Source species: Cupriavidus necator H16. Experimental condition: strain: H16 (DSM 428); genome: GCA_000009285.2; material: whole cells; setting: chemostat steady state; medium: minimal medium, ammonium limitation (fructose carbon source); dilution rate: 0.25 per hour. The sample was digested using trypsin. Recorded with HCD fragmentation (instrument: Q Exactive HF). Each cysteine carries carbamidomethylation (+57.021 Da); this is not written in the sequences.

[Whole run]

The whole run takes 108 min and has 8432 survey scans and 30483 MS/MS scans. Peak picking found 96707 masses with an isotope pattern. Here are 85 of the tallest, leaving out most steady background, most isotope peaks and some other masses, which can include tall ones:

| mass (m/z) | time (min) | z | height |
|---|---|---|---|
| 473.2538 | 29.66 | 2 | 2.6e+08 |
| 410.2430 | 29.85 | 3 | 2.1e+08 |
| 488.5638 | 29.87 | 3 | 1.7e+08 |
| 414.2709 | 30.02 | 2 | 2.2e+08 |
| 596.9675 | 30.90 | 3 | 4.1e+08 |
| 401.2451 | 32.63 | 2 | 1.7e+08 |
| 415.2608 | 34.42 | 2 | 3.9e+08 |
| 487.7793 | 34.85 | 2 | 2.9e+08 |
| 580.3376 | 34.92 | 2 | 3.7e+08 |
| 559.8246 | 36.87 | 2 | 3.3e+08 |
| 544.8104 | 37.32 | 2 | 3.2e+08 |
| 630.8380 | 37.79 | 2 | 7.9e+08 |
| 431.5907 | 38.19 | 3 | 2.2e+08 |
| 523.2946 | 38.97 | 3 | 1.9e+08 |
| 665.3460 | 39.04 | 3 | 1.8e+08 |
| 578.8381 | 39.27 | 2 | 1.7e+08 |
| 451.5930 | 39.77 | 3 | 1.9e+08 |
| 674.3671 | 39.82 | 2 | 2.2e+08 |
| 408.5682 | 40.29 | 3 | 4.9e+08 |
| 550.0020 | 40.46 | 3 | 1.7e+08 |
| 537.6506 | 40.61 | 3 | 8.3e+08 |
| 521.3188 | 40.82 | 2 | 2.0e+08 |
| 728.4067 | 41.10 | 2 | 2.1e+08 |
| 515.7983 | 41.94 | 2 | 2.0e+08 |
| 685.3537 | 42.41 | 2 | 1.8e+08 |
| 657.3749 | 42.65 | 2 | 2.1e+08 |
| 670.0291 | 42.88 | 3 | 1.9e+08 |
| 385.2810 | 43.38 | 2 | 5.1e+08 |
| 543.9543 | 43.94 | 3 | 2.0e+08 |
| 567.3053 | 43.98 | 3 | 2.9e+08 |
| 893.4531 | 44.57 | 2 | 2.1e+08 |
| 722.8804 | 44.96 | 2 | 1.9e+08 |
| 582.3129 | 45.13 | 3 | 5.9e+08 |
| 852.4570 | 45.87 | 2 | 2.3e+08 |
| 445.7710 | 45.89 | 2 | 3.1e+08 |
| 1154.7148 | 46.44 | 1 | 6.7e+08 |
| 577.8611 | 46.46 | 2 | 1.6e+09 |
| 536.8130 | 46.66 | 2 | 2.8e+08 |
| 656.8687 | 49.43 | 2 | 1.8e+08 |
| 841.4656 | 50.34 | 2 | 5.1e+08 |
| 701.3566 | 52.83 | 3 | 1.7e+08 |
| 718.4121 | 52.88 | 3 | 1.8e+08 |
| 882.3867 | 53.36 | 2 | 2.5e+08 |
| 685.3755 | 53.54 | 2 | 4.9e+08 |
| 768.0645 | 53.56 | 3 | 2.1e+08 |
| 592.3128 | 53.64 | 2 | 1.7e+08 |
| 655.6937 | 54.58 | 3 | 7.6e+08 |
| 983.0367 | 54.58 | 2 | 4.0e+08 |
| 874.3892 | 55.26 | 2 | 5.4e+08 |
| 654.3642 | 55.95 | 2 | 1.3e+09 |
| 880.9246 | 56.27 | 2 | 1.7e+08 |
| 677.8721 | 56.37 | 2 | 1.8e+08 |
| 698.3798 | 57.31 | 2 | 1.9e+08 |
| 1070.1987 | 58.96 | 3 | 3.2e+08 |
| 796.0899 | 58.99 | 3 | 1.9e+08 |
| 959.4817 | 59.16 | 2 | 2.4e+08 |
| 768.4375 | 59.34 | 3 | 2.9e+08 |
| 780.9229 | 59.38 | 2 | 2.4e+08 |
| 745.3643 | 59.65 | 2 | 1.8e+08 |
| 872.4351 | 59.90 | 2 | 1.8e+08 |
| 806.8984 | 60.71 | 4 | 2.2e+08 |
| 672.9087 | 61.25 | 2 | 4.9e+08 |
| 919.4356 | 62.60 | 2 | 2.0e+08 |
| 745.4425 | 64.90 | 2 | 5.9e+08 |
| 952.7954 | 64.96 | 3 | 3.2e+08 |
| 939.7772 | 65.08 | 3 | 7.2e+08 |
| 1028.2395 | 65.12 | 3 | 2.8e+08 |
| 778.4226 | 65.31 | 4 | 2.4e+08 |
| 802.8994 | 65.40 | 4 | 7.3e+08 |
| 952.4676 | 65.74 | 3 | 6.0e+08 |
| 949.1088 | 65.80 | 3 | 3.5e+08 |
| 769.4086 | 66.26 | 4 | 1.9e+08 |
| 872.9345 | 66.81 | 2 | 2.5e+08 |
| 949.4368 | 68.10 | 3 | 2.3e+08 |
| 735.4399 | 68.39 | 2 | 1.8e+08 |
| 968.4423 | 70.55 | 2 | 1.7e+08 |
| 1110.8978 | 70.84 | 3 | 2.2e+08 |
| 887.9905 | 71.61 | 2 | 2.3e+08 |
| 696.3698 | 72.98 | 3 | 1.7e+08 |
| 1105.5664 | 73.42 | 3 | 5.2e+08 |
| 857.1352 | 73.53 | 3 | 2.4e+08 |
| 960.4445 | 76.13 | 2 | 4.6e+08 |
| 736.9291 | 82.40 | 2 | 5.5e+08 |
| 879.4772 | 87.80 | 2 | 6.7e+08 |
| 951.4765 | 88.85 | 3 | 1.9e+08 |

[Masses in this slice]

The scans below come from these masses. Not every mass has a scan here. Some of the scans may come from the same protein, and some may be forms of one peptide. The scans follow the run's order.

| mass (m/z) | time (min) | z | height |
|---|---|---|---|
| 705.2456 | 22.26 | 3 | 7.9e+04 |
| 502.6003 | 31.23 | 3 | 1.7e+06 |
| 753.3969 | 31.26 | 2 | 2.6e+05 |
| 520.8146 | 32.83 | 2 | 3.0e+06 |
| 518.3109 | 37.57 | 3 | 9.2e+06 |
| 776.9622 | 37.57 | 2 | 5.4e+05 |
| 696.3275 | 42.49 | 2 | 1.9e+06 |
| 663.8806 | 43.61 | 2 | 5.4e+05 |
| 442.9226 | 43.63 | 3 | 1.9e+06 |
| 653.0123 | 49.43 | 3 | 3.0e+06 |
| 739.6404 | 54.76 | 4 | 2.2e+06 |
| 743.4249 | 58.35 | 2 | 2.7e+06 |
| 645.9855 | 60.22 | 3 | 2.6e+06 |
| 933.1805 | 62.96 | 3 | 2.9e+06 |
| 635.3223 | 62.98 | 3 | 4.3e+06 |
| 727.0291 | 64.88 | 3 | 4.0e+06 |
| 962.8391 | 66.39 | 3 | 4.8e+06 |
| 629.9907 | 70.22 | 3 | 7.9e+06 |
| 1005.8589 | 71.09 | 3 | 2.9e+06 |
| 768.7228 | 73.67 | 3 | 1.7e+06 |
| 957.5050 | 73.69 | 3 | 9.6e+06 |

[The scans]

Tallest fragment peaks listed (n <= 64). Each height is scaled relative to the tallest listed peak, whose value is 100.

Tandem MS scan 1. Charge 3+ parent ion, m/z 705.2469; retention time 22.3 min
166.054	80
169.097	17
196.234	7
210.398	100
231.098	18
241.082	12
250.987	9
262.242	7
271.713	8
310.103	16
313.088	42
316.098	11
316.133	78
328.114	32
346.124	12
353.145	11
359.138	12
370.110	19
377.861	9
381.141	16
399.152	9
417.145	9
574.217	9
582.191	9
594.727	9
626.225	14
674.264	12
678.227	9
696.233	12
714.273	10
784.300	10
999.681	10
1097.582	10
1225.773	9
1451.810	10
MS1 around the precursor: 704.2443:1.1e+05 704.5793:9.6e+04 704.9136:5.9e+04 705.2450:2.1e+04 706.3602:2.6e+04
Fragment assignments: no ion series assigned
Peptide call: unassigned

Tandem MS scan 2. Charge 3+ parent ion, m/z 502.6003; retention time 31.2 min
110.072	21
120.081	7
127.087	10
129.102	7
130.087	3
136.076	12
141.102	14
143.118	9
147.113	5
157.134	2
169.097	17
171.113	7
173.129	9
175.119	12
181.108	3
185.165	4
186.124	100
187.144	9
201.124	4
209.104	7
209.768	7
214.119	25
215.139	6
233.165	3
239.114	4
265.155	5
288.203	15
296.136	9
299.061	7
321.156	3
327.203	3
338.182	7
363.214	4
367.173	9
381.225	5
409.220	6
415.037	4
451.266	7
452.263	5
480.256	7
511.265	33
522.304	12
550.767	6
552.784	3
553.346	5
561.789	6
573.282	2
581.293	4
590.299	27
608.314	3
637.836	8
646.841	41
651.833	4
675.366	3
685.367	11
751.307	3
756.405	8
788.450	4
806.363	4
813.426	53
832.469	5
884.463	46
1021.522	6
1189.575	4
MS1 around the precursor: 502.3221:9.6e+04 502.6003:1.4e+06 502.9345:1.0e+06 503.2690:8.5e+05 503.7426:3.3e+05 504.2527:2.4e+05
Fragment assignments: Imm-H 110.07, Imm-Y 136.08, int IG-CO 143.12, int IG 171.11, y1 175.12, int HA-CO 181.11, a2 186.12, int HA 209.10, b2 214.12, int TH 239.11, int GTH 296.14, y2-NH3 321.16, b3 327.20, y2 338.18, int GTHA 367.17, int IGTH 409.22, y3 451.27, y9++ 511.27, y4 522.30, y10-H2O++ 552.78, y10++ 561.79, y11-H2O++ 581.29, y11++ 590.30, y12-H2O++ 637.84, y12++ 646.84, y5 685.37, y6 756.41, y7 813.43, y8 884.46, y9 1021.52
Peptide call: NVIGTHAGAYAIYR
Probability: 99%

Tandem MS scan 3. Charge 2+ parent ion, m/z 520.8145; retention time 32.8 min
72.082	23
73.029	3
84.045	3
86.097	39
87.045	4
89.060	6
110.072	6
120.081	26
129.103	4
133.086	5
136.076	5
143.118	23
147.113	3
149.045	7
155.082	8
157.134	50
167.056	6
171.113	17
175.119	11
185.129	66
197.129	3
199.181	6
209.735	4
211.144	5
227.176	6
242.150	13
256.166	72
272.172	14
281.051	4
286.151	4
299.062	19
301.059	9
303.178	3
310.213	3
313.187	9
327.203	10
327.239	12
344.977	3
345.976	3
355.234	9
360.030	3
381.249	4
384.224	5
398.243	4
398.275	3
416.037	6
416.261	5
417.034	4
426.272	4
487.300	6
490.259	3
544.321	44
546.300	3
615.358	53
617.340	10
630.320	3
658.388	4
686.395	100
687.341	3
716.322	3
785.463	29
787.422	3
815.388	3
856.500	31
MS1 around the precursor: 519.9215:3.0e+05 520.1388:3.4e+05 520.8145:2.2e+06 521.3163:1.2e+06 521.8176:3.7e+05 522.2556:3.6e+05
Fragment assignments: Imm-V 72.08, Imm-Q-NH3 84.05, Imm-L/I 86.10, int AV-CO 143.12, a2 157.13, int AV 171.11, y1 175.12, b2 185.13, int LQ 242.15, b3 256.17, y2-NH3 286.15, y2 303.18, int ALQ 313.19, a4 327.24, b4 355.23, a5 398.28, y3 416.26, b5 426.27, y4 487.30, y5 544.32, y6 615.36, y7 686.40, y8 785.46, y9 856.50
Peptide call: ALAVAAGALQR
Probability: 99%

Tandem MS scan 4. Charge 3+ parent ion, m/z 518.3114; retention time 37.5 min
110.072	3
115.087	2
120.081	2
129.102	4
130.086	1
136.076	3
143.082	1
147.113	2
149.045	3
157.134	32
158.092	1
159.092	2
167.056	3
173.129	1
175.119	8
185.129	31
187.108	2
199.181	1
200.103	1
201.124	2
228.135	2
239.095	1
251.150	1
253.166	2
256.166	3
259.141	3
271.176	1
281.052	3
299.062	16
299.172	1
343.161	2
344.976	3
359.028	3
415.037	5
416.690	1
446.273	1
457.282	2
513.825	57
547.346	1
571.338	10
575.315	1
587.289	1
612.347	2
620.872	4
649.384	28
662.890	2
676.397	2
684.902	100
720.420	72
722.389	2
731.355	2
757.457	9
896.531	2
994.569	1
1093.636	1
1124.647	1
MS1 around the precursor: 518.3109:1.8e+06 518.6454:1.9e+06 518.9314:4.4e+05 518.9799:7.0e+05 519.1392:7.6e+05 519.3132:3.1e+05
Fragment assignments: int AA-CO 115.09, int AA 143.08, a2 157.13, y1-NH3 158.09, int VT-CO 173.13, y1 175.12, b2 185.13, int AAG 200.10, int VT 201.12, int AGV 228.14, b3 256.17, y2-NH3 259.14, y5-H2O++ 271.18, int AAGV 299.17, int AGVD 343.16, y4 446.27, y8++ 457.28, y9++ 513.83, y10++ 571.34, y11++ 620.87, y12++ 649.38, y13++ 684.90, y14++ 720.42, y7 757.46, y8-NH3 896.53, b10 994.57, y10-NH3 1124.65
Peptide call: IAAGVDIRPTIAVTR
Probability: 99%

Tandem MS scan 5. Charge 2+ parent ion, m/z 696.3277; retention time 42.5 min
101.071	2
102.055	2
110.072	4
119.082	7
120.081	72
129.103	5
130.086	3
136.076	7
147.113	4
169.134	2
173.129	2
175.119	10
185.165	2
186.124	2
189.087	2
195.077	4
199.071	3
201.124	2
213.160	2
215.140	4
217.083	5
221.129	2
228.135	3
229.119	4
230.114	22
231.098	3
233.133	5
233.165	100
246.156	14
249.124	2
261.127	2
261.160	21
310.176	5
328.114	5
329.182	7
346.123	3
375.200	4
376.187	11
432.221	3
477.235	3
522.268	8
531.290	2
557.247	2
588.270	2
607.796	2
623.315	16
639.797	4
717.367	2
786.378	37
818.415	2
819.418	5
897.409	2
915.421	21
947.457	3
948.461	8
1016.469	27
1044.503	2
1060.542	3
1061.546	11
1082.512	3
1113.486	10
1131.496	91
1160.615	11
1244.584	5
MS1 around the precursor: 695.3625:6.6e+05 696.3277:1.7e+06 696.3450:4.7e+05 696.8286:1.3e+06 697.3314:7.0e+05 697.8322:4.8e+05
Fragment assignments: Imm-E 102.06, Imm-F 120.08, Imm-Y 136.08, y1 175.12, int DT-CO 189.09, int DT-H2O 199.07, int ID-CO 201.12, int DT 217.08, int TF-CO 221.13, int ID 229.12, int TE 231.10, a2 233.17, y2 246.16, int TF 249.12, b2 261.16, int DTE-H2O 328.11, int DTE 346.12, y3 375.20, b3 376.19, b4 477.24, y4 522.27, y9-H2O++ 557.25, b5-H2O 588.27, y5 623.32, y6 786.38, y7-H2O 897.41, y7 915.42, y8 1016.47, y9-H2O 1113.49, y9 1131.50, y10 1244.58
Peptide call: FIDTEYTFEAR
Probability: 99%

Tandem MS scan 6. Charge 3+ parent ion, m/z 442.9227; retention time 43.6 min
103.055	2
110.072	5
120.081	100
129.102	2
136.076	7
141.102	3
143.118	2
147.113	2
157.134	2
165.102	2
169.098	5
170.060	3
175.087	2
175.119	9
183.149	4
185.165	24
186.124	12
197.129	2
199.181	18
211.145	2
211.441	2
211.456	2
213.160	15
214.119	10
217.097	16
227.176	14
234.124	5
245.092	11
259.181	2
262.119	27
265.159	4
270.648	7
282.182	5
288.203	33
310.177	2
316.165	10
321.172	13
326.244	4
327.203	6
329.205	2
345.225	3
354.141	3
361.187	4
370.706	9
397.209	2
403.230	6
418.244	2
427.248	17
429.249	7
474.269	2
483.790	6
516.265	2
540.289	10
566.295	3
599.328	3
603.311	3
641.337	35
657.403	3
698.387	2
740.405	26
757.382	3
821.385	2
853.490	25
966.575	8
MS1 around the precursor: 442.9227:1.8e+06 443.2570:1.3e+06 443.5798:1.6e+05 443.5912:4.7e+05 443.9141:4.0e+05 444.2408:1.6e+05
Fragment assignments: Imm-H 110.07, Imm-F 120.08, y1 175.12, int VI-CO 185.17, int NV-CO 186.12, int IL-CO 199.18, int VI 213.16, int NV 214.12, int IL 227.18, a2 234.12, b2-NH3 245.09, b2 262.12, y4++ 270.65, y2 288.20, y5++ 321.17, int VIL 326.24, int NVI 327.20, int THD 354.14, b3 361.19, y6++ 370.71, y3 403.23, y7-H2O++ 418.24, y7++ 427.25, b4 474.27, y8++ 483.79, y4 540.29, y5 641.34, y6 740.41, y7 853.49, y8 966.58
Peptide call: FNVILVTHDLR
Probability: 99%

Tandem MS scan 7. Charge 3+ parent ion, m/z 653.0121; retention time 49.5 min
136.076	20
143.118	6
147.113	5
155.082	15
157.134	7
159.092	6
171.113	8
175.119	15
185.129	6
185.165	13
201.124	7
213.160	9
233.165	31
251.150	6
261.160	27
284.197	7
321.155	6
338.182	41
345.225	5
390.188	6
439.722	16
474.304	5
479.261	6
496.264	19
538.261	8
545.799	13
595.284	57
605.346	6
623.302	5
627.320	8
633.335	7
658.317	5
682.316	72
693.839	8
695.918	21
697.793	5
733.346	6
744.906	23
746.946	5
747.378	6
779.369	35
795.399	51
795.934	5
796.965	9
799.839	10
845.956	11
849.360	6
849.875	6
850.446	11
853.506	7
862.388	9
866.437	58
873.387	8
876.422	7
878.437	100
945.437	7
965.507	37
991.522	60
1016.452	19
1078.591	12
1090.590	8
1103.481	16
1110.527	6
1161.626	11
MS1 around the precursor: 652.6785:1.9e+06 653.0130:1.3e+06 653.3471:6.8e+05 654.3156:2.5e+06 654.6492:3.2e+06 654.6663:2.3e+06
Fragment assignments: Imm-Y 136.08, int VA-CO 143.12, int AL-CO 157.13, int VA 171.11, y1 175.12, int AL 185.13, int VI-CO 185.17, int LS 201.12, int VI 213.16, b2 251.15, int IVA 284.20, y2-NH3 321.16, y2 338.18, b7++ 390.19, b8++ 439.72, b4 479.26, b9++ 496.26, y4 538.26, b10++ 545.80, y5 595.28, y6 682.32, b7 779.37, y7 795.40, a8 850.45, y8 866.44, b8 878.44, y9 965.51, b9 991.52, y10 1078.59, b10 1090.59, b11 1161.63
Peptide call: HLIDQDGVIVALSGAEYR selected as M+1
Probability: 50%
Close rivals: HLIDQDGVLVALSGAEYR selected as M+1 - 50%
I/L variants: identical fragment masses.

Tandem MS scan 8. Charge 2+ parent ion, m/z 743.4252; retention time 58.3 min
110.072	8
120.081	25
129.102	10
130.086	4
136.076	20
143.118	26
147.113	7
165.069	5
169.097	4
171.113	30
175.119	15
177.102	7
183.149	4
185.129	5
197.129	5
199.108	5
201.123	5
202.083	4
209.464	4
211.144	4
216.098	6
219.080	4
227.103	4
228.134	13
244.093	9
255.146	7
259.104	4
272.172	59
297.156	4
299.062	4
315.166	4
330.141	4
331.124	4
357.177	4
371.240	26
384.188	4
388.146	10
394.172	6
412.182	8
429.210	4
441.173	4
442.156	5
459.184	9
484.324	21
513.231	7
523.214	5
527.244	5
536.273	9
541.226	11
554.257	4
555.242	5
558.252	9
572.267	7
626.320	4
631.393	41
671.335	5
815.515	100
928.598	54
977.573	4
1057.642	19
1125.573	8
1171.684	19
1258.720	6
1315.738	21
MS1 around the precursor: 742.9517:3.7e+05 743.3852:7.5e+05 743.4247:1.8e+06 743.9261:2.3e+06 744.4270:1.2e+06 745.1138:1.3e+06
Fragment assignments: Imm-F 120.08, a2 143.12, b2 171.11, y1 175.12, int IA 185.13, int VP 197.13, int SN 202.08, int AGS 216.10, b3 228.13, int NE 244.09, y2-NH3 255.15, int GSN 259.10, y2 272.17, b4-H2O 297.16, b4 315.17, int AGSN 330.14, int SNE 331.12, int NEI 357.18, y3 371.24, int GSNE 388.15, b5-NH3 412.18, b5 429.21, y4 484.32, b6-NH3 541.23, b6 558.25, y5 631.39, b7 671.34, y7 815.52, y8 928.60, y9 1057.64, y10 1171.68, y11 1258.72, y12 1315.74
Peptide call: VAGSNEIALFLVPR
Probability: 99%

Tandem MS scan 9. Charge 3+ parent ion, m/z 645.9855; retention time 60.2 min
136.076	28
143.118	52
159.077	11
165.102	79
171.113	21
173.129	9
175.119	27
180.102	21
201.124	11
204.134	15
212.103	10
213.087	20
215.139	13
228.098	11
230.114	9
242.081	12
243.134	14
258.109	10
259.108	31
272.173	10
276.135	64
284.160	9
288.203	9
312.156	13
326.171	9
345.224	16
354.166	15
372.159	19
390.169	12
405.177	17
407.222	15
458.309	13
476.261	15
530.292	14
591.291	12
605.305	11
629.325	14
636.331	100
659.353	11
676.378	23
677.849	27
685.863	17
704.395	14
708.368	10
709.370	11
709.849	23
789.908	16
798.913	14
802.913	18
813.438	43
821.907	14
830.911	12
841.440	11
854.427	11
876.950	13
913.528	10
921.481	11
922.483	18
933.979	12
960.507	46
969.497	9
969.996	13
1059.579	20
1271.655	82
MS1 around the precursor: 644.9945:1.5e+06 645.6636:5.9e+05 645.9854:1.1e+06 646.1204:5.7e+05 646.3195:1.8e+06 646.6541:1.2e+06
Fragment assignments: int LG-CO 143.12, int LG 171.11, y1 175.12, int PD 213.09, int EL-CO 215.14, int QE-CO 230.11, int EL 243.13, int QE 258.11, b2-NH3 259.11, b2 276.14, y2 288.20, int PDV 312.16, y3 345.22, int ELM[+15.9949]-H2O 372.16, int ELM[+15.9949] 390.17, b3 405.18, y6++ 407.22, y4 458.31, y8++ 530.29, y10++ 636.33, y5-NH3 659.35, y5 676.38, y11-CH4SO++ 677.85, y11++ 709.85, y13-CH4SO++ 798.91, y6 813.44, y13-H2O++ 821.91, y13++ 830.91, y7 960.51, y8 1059.58, y10 1271.66
Peptide call: FQELM[+15.9949]PDVFHW[+31.9898]LGIR
Probability: 90%

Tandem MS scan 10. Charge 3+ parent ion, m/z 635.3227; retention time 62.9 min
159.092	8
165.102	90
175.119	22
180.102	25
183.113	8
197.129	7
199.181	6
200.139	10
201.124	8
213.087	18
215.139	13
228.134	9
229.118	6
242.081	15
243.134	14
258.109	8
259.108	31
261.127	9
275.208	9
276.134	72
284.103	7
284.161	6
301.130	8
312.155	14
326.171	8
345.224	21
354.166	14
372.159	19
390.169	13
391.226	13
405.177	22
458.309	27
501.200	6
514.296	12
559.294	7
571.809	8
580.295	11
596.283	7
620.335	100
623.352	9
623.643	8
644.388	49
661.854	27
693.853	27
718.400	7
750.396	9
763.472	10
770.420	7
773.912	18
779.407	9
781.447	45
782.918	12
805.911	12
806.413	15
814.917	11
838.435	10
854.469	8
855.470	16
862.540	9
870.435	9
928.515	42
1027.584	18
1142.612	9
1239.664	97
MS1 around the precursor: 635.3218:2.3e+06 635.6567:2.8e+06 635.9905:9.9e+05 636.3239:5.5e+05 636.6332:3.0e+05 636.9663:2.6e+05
Against scan 9, this peptide measures about 31.99 Da lighter. The peaks in common include scan 9's b2, b3, y1, y3 and y4. Moved by the same mass, divided by the ion's charge: that scan's y5 to 644.39, y6 to 781.45, y6++ to 391.23, y7 to 928.52, y8 to 1027.58.
Fragment assignments: Imm-W 159.09, y1 175.12, int PD 213.09, int EL-CO 215.14, int EL 243.13, int QE 258.11, b2-NH3 259.11, int LM[+15.9949] 261.13, b2 276.13, int PDV 312.16, y3 345.22, int ELM[+15.9949]-H2O 372.16, int ELM[+15.9949] 390.17, y6++ 391.23, b3 405.18, y4 458.31, y8++ 514.30, y9++ 571.81, int PDVFH 596.28, y10++ 620.34, y5 644.39, y11-CH4SO++ 661.85, y11++ 693.85, y12-CH4SO++ 718.40, y12++ 750.40, y6 781.45, y13-CH4SO++ 782.92, y13-H2O++ 805.91, y13-H2O++ isotope 806.41, y13++ 814.92, y14-NH3++ 870.44, y7 928.52, y8 1027.58, y9 1142.61, y10 1239.66
Peptide call: FQELM[+15.9949]PDVFHWLGIR
Probability: 99%

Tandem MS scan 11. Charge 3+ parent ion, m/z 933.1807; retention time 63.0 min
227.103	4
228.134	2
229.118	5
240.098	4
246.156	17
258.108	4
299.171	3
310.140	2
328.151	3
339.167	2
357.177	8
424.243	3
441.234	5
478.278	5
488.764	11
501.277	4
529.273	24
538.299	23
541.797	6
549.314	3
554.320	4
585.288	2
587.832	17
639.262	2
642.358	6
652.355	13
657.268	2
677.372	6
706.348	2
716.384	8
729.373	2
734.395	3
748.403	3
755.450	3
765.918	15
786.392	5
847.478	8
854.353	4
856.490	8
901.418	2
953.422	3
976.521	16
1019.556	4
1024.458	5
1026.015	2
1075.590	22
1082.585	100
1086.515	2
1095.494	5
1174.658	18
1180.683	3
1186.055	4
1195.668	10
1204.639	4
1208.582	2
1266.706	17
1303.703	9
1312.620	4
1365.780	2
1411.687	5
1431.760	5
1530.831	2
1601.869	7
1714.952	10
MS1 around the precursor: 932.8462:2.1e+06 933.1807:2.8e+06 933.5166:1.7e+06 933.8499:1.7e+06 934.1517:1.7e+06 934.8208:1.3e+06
Fragment assignments: int PE 227.10, int QV 228.13, int EV 229.12, int EQ-H2O 240.10, y2 246.16, int EQ 258.11, int VAQ 299.17, int PET-H2O 310.14, int PET 328.15, int VEQ-H2O 339.17, int VEQ 357.18, b9++ 424.24, int IPET 441.23, b5 478.28, b10++ 488.76, y5 529.27, b11++ 538.30, y10++ 541.80, b6 549.31, int PETLI 554.32, b12++ 587.83, y6 642.36, b13++ 652.36, b7 677.37, b14++ 716.38, b8 734.40, b15++ 765.92, b9 847.48, y8 856.49, b10 976.52, b11 1075.59, y10 1082.59, b12 1174.66, y11 1195.67, y12 1266.71, b13 1303.70, y13 1365.78, b14 1431.76, b15 1530.83, b16 1601.87, b17 1714.95
Peptide call: HGALVAQGIEVVEQVAIPETLIPADAR selected as M+1
Probability: 99%

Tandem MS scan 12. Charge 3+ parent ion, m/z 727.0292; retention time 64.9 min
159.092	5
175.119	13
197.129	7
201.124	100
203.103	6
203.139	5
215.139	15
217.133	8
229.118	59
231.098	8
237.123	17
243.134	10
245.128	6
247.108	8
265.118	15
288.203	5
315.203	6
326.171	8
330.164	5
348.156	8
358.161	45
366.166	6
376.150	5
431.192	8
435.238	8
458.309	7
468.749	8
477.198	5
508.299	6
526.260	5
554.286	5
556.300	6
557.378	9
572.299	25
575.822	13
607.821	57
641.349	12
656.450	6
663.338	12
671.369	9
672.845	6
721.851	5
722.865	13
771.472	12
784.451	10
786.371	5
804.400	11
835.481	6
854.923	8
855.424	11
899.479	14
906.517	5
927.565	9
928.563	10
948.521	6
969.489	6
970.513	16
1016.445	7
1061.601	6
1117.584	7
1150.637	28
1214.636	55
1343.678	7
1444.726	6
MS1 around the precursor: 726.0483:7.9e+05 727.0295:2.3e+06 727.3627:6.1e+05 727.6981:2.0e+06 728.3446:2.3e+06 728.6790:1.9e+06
Fragment assignments: y1 175.12, int LT-H2O 197.13, a2 201.12, int TE-CO 203.10, int LT 215.14, int PF-CO 217.13, b2 229.12, int TE 231.10, int TY-CO 237.12, int LE 243.13, int PF 245.13, int TY-H2O 247.11, int TY 265.12, y2 288.20, a3 330.16, int TYT-H2O 348.16, b3 358.16, int TYT 366.17, int PFAD 431.19, y3 435.24, y4-CH4SO 508.30, b5-H2O 554.29, y10-CH4SO++ 575.82, y10++ 607.82, y11-H2O++ 663.34, y5 671.37, y12++ 722.87, y6 784.45, y13++ 804.40, y7-CH4SO 835.48, y14++ 854.92, y14++ isotope 855.42, y7 899.48, y8-CH4SO 906.52, y8 970.51, y9 1117.58, y10-CH4SO 1150.64, y10 1214.64, y11 1343.68, y12 1444.73
Peptide call: DLELTYTEPFADLVHM[+15.9949]LR
Probability: 99%

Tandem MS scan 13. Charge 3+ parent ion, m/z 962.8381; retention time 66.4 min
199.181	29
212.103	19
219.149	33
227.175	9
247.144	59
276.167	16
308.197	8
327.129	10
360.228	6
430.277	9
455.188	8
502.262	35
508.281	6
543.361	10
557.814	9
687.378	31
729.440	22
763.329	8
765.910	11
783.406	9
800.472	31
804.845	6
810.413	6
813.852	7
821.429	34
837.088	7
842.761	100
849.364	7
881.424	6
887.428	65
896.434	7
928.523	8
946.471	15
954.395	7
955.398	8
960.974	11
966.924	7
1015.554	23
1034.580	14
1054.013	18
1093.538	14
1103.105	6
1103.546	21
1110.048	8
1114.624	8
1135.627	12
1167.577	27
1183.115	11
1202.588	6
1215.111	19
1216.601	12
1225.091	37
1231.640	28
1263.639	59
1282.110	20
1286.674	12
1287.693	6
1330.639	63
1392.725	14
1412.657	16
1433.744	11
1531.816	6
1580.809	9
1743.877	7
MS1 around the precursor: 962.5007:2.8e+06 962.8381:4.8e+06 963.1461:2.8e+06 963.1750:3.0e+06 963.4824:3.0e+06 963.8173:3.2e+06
Fragment assignments: a2 219.15, b2 247.14, y2 276.17, int LPP 308.20, b3 360.23, y4 502.26, y9++ 508.28, y10++ 557.81, y6 687.38, y7 800.47, y23+++ 842.76, y8 928.52, y9 1015.55, y20++ 1110.05, y10 1114.62, y22-CH4SO++ 1183.12, y22++ 1215.11, y23-CH4SO++ 1231.64, y23++ 1263.64, y12 1286.67, b12-H2O 1287.69, y13 1433.74, y14 1580.81, y15 1743.88
Peptide call: VFLPPIGGM[+15.9949]TLYFFGDVSQLGKPETR selected as M+1
Probability: 99%

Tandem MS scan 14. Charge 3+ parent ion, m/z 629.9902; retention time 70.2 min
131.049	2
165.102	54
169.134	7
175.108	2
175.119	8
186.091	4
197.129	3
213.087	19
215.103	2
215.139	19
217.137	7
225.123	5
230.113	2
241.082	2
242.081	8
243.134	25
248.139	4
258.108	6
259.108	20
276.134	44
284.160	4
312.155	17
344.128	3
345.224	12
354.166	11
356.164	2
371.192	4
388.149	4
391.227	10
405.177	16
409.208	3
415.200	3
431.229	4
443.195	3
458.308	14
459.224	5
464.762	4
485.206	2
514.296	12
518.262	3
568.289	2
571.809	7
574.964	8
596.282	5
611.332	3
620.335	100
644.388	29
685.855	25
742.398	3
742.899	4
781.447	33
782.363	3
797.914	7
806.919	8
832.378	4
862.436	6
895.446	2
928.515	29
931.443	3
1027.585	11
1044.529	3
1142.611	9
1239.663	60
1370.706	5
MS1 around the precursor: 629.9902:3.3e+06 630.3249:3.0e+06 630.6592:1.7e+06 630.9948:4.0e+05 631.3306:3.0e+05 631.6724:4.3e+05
Against scan 10, this peptide measures about 16.00 Da lighter. The peaks in common include scan 10's y6++, y7, y8, y8++, y9, y9++, y10 and y10++. Shifted by that mass, divided by the ion's charge: that scan's y11++ to 685.86, y12++ to 742.40, y13++ to 806.92.
Fragment assignments: y1 175.12, int PD 213.09, int DV 215.10, int EL-CO 215.14, int EL-H2O 225.12, int QE-CO 230.11, int EL 243.13, a2 248.14, int QE 258.11, b2-NH3 259.11, b2 276.13, int PDV 312.16, int MPD 344.13, y3 345.22, int QEL 371.19, b3-NH3 388.15, y6++ 391.23, b3 405.18, int MPDV 443.20, y4 458.31, int PDVF 459.22, y7++ 464.76, y8++ 514.30, b4 518.26, y9++ 571.81, int PDVFH 596.28, y10-H2O++ 611.33, y10++ 620.34, y5 644.39, y11++ 685.86, y12++ 742.40, y12++ isotope 742.90, y6 781.45, int PDVFHW 782.36, y13-H2O++ 797.91, y13++ 806.92, y14-NH3++ 862.44, y7 928.52, y8 1027.59, y9 1142.61, y10 1239.66, y11 1370.71
Peptide call: FQELMPDVFHWLGIR
Probability: 99%

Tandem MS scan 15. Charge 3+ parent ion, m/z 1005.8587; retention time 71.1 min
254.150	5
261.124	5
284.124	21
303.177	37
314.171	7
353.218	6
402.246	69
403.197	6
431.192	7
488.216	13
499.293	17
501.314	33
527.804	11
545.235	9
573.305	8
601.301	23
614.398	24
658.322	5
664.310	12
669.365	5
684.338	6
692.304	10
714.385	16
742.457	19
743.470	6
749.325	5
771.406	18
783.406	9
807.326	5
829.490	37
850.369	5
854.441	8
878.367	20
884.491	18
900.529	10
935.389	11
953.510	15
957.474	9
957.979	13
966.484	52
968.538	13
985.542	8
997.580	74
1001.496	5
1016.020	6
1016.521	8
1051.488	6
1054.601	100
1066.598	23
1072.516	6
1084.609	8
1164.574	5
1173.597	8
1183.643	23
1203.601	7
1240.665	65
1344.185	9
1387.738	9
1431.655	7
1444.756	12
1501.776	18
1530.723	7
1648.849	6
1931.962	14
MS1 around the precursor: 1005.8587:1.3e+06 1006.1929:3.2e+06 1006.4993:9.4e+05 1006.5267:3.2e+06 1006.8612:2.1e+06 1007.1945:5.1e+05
Fragment assignments: int PAD 284.12, y2 303.18, b3 314.17, y3 402.25, int PADF 431.19, int PADFG 488.22, y9++ 499.29, y4 501.31, y10++ 527.80, int PADFGG 545.24, a6 573.31, b6 601.30, y5 614.40, b7 714.39, y6 742.46, b8 771.41, y7 829.49, b9 884.49, y8 900.53, y19-H2O++ 957.47, y19-NH3++ 957.98, y19++ 966.48, b10 985.54, y9 997.58, y20++ 1016.02, y20++ isotope 1016.52, y10 1054.60, b11-H2O 1066.60, b11 1084.61, y11 1183.64, y12 1240.67, y13 1387.74, y14 1444.76, y15 1501.78, y16 1648.85, y19 1931.96
Peptide call: LAEMGVLGLTVPADFGGFGEGPASQLVVQR
Probability: 99%

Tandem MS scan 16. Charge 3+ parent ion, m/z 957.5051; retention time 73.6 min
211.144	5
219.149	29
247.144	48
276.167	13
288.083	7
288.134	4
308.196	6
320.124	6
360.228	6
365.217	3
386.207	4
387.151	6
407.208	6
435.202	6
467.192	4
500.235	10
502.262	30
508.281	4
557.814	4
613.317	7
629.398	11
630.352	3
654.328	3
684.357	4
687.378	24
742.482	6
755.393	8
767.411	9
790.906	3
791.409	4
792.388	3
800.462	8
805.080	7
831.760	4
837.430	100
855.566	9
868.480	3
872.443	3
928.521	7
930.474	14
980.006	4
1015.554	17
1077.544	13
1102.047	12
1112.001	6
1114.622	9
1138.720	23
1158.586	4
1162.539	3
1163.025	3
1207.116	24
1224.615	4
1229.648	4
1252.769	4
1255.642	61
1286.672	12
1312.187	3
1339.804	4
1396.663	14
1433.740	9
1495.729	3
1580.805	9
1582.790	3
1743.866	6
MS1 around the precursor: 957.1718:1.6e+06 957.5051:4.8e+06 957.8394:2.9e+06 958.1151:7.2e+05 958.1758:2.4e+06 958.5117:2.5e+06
Fragment assignments: int LP 211.14, a2 219.15, b2 247.14, y2 276.17, int LPP 308.20, int FGD 320.12, b3 360.23, int PPIG 365.22, int SQLG 386.21, int FFGD 467.19, y4 502.26, y9++ 508.28, y10++ 557.81, y5 630.35, y6 687.38, y14++ 790.91, y14++ isotope 791.41, y7 800.46, y23+++ 837.43, y15++ 872.44, y8 928.52, y9 1015.55, y20++ 1102.05, y10 1114.62, y21++ 1158.59, y22++ 1207.12, y11 1229.65, y23++ 1255.64, y12 1286.67, y24++ 1312.19, y13 1433.74, y14 1580.81, y15 1743.87
Peptide call: VFLPPIGGMTLYFFGDVSQLGKPETR selected as M+1
Probability: 99%

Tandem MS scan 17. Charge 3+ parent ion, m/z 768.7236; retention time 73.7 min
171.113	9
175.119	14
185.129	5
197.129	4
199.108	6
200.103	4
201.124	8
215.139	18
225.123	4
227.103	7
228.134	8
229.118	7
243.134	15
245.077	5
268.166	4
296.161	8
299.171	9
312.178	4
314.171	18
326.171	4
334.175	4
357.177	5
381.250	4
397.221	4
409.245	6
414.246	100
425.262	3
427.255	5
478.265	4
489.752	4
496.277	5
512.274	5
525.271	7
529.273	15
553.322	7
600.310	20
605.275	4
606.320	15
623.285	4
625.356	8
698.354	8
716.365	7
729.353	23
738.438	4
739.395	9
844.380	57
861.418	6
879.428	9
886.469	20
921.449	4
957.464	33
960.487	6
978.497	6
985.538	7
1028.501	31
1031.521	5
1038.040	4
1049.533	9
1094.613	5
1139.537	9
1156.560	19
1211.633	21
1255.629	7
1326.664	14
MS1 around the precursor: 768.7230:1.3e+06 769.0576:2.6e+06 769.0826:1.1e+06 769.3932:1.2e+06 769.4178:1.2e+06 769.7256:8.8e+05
Fragment assignments: int VA 171.11, y1 175.12, int LA 185.13, int QA 200.10, int LS 201.12, a2 215.14, b2-H2O 225.12, int VQ 228.13, int LD 229.12, b2 243.13, int DE 245.08, b3-H2O 296.16, int AVQ 299.17, b3 314.17, int AYV 334.18, y4-NH3 397.22, b4-H2O 409.25, y4 414.25, b4 427.26, b5-H2O 496.28, y5 529.27, y6 600.31, b7-H2O 698.35, b7 716.37, y7 729.35, y8 844.38, b8-H2O 861.42, b8 879.43, y9 957.46, b9-H2O 960.49, b9 978.50, y10 1028.50, y20++ 1031.52, b10 1049.53, y11-NH3 1139.54, y11 1156.56, y12 1255.63, y13 1326.66
Peptide call: ELALSMAYVAVQALDEADPAAR
Probability: 99%

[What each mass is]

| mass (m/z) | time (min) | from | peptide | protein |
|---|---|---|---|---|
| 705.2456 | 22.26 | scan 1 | no label | - |
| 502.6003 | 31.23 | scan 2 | NVIGTHAGAYAIYR | GTP cyclohydrolase (Q0K0U2) |
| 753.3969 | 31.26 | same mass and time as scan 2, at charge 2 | NVIGTHAGAYAIYR | GTP cyclohydrolase (Q0K0U2) |
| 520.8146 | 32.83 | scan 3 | ALAVAAGALQR | GTP cyclohydrolase (Q0K0U2) |
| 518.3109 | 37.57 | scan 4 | IAAGVDIRPTIAVTR | GTP cyclohydrolase (Q0K0U2) |
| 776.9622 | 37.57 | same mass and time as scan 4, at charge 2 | IAAGVDIRPTIAVTR | GTP cyclohydrolase (Q0K0U2) |
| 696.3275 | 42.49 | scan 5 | FIDTEYTFEAR | Acyl-CoA dehydrogenase (A0AAE5ZHE8) |
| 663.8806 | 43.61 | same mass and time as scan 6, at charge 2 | FNVILVTHDLR | ABC transporter ATP-binding protein (Q0KEF3) |
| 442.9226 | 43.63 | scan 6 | FNVILVTHDLR | ABC transporter ATP-binding protein (Q0KEF3) |
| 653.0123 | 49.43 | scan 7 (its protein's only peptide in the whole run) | HLIDQDGVIVALSGAEYR selected as M+1 (I or L uncertain) | Response regulator (Q0K0A7) (rests on one peptide) |
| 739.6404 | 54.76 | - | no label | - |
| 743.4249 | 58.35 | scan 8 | VAGSNEIALFLVPR | Acyl-CoA dehydrogenase (A0AAE5ZHE8) |
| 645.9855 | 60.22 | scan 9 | FQELM[+15.9949]PDVFHW[+31.9898]LGIR | GTP cyclohydrolase (Q0K0U2) |
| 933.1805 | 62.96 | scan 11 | HGALVAQGIEVVEQVAIPETLIPADAR selected as M+1 | GTP cyclohydrolase (Q0K0U2) |
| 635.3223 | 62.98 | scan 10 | FQELM[+15.9949]PDVFHWLGIR | GTP cyclohydrolase (Q0K0U2) |
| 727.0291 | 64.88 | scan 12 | DLELTYTEPFADLVHM[+15.9949]LR | ABC transporter ATP-binding protein (Q0KEF3) |
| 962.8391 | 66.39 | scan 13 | VFLPPIGGM[+15.9949]TLYFFGDVSQLGKPETR selected as M+1 | GTP cyclohydrolase (Q0K0U2) |
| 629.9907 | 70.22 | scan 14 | FQELMPDVFHWLGIR | GTP cyclohydrolase (Q0K0U2) |
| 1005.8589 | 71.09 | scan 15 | LAEMGVLGLTVPADFGGFGEGPASQLVVQR | Acyl-CoA dehydrogenase (A0AAE5ZHE8) |
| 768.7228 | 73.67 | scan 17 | ELALSMAYVAVQALDEADPAAR | Acyl-CoA dehydrogenase (A0AAE5ZHE8) |
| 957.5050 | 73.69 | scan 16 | VFLPPIGGMTLYFFGDVSQLGKPETR selected as M+1 | GTP cyclohydrolase (Q0K0U2) |

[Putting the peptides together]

- Scans 2, 3, 4, 9, 10, 11, 13, 14 and 16: 6 peptides of GTP cyclohydrolase (H16_B1597, Q0K0U2). These scans cover residues 44-68, 113-127, 207-232, 326-340 and 353-379 of its 412 residues.
- Scans 5, 8, 15 and 17: 4 peptides of Acyl-CoA dehydrogenase (E6A55_22560, A0AAE5ZHE8). These scans cover residues 19-29, 47-76, 172-185 and 287-308 of its 375 residues.
- Scans 6 and 12: 2 peptides of ABC transporter ATP-binding protein (H16_A0468, Q0KEF3). These scans cover residues 216-226 and 258-275 of its 284 residues.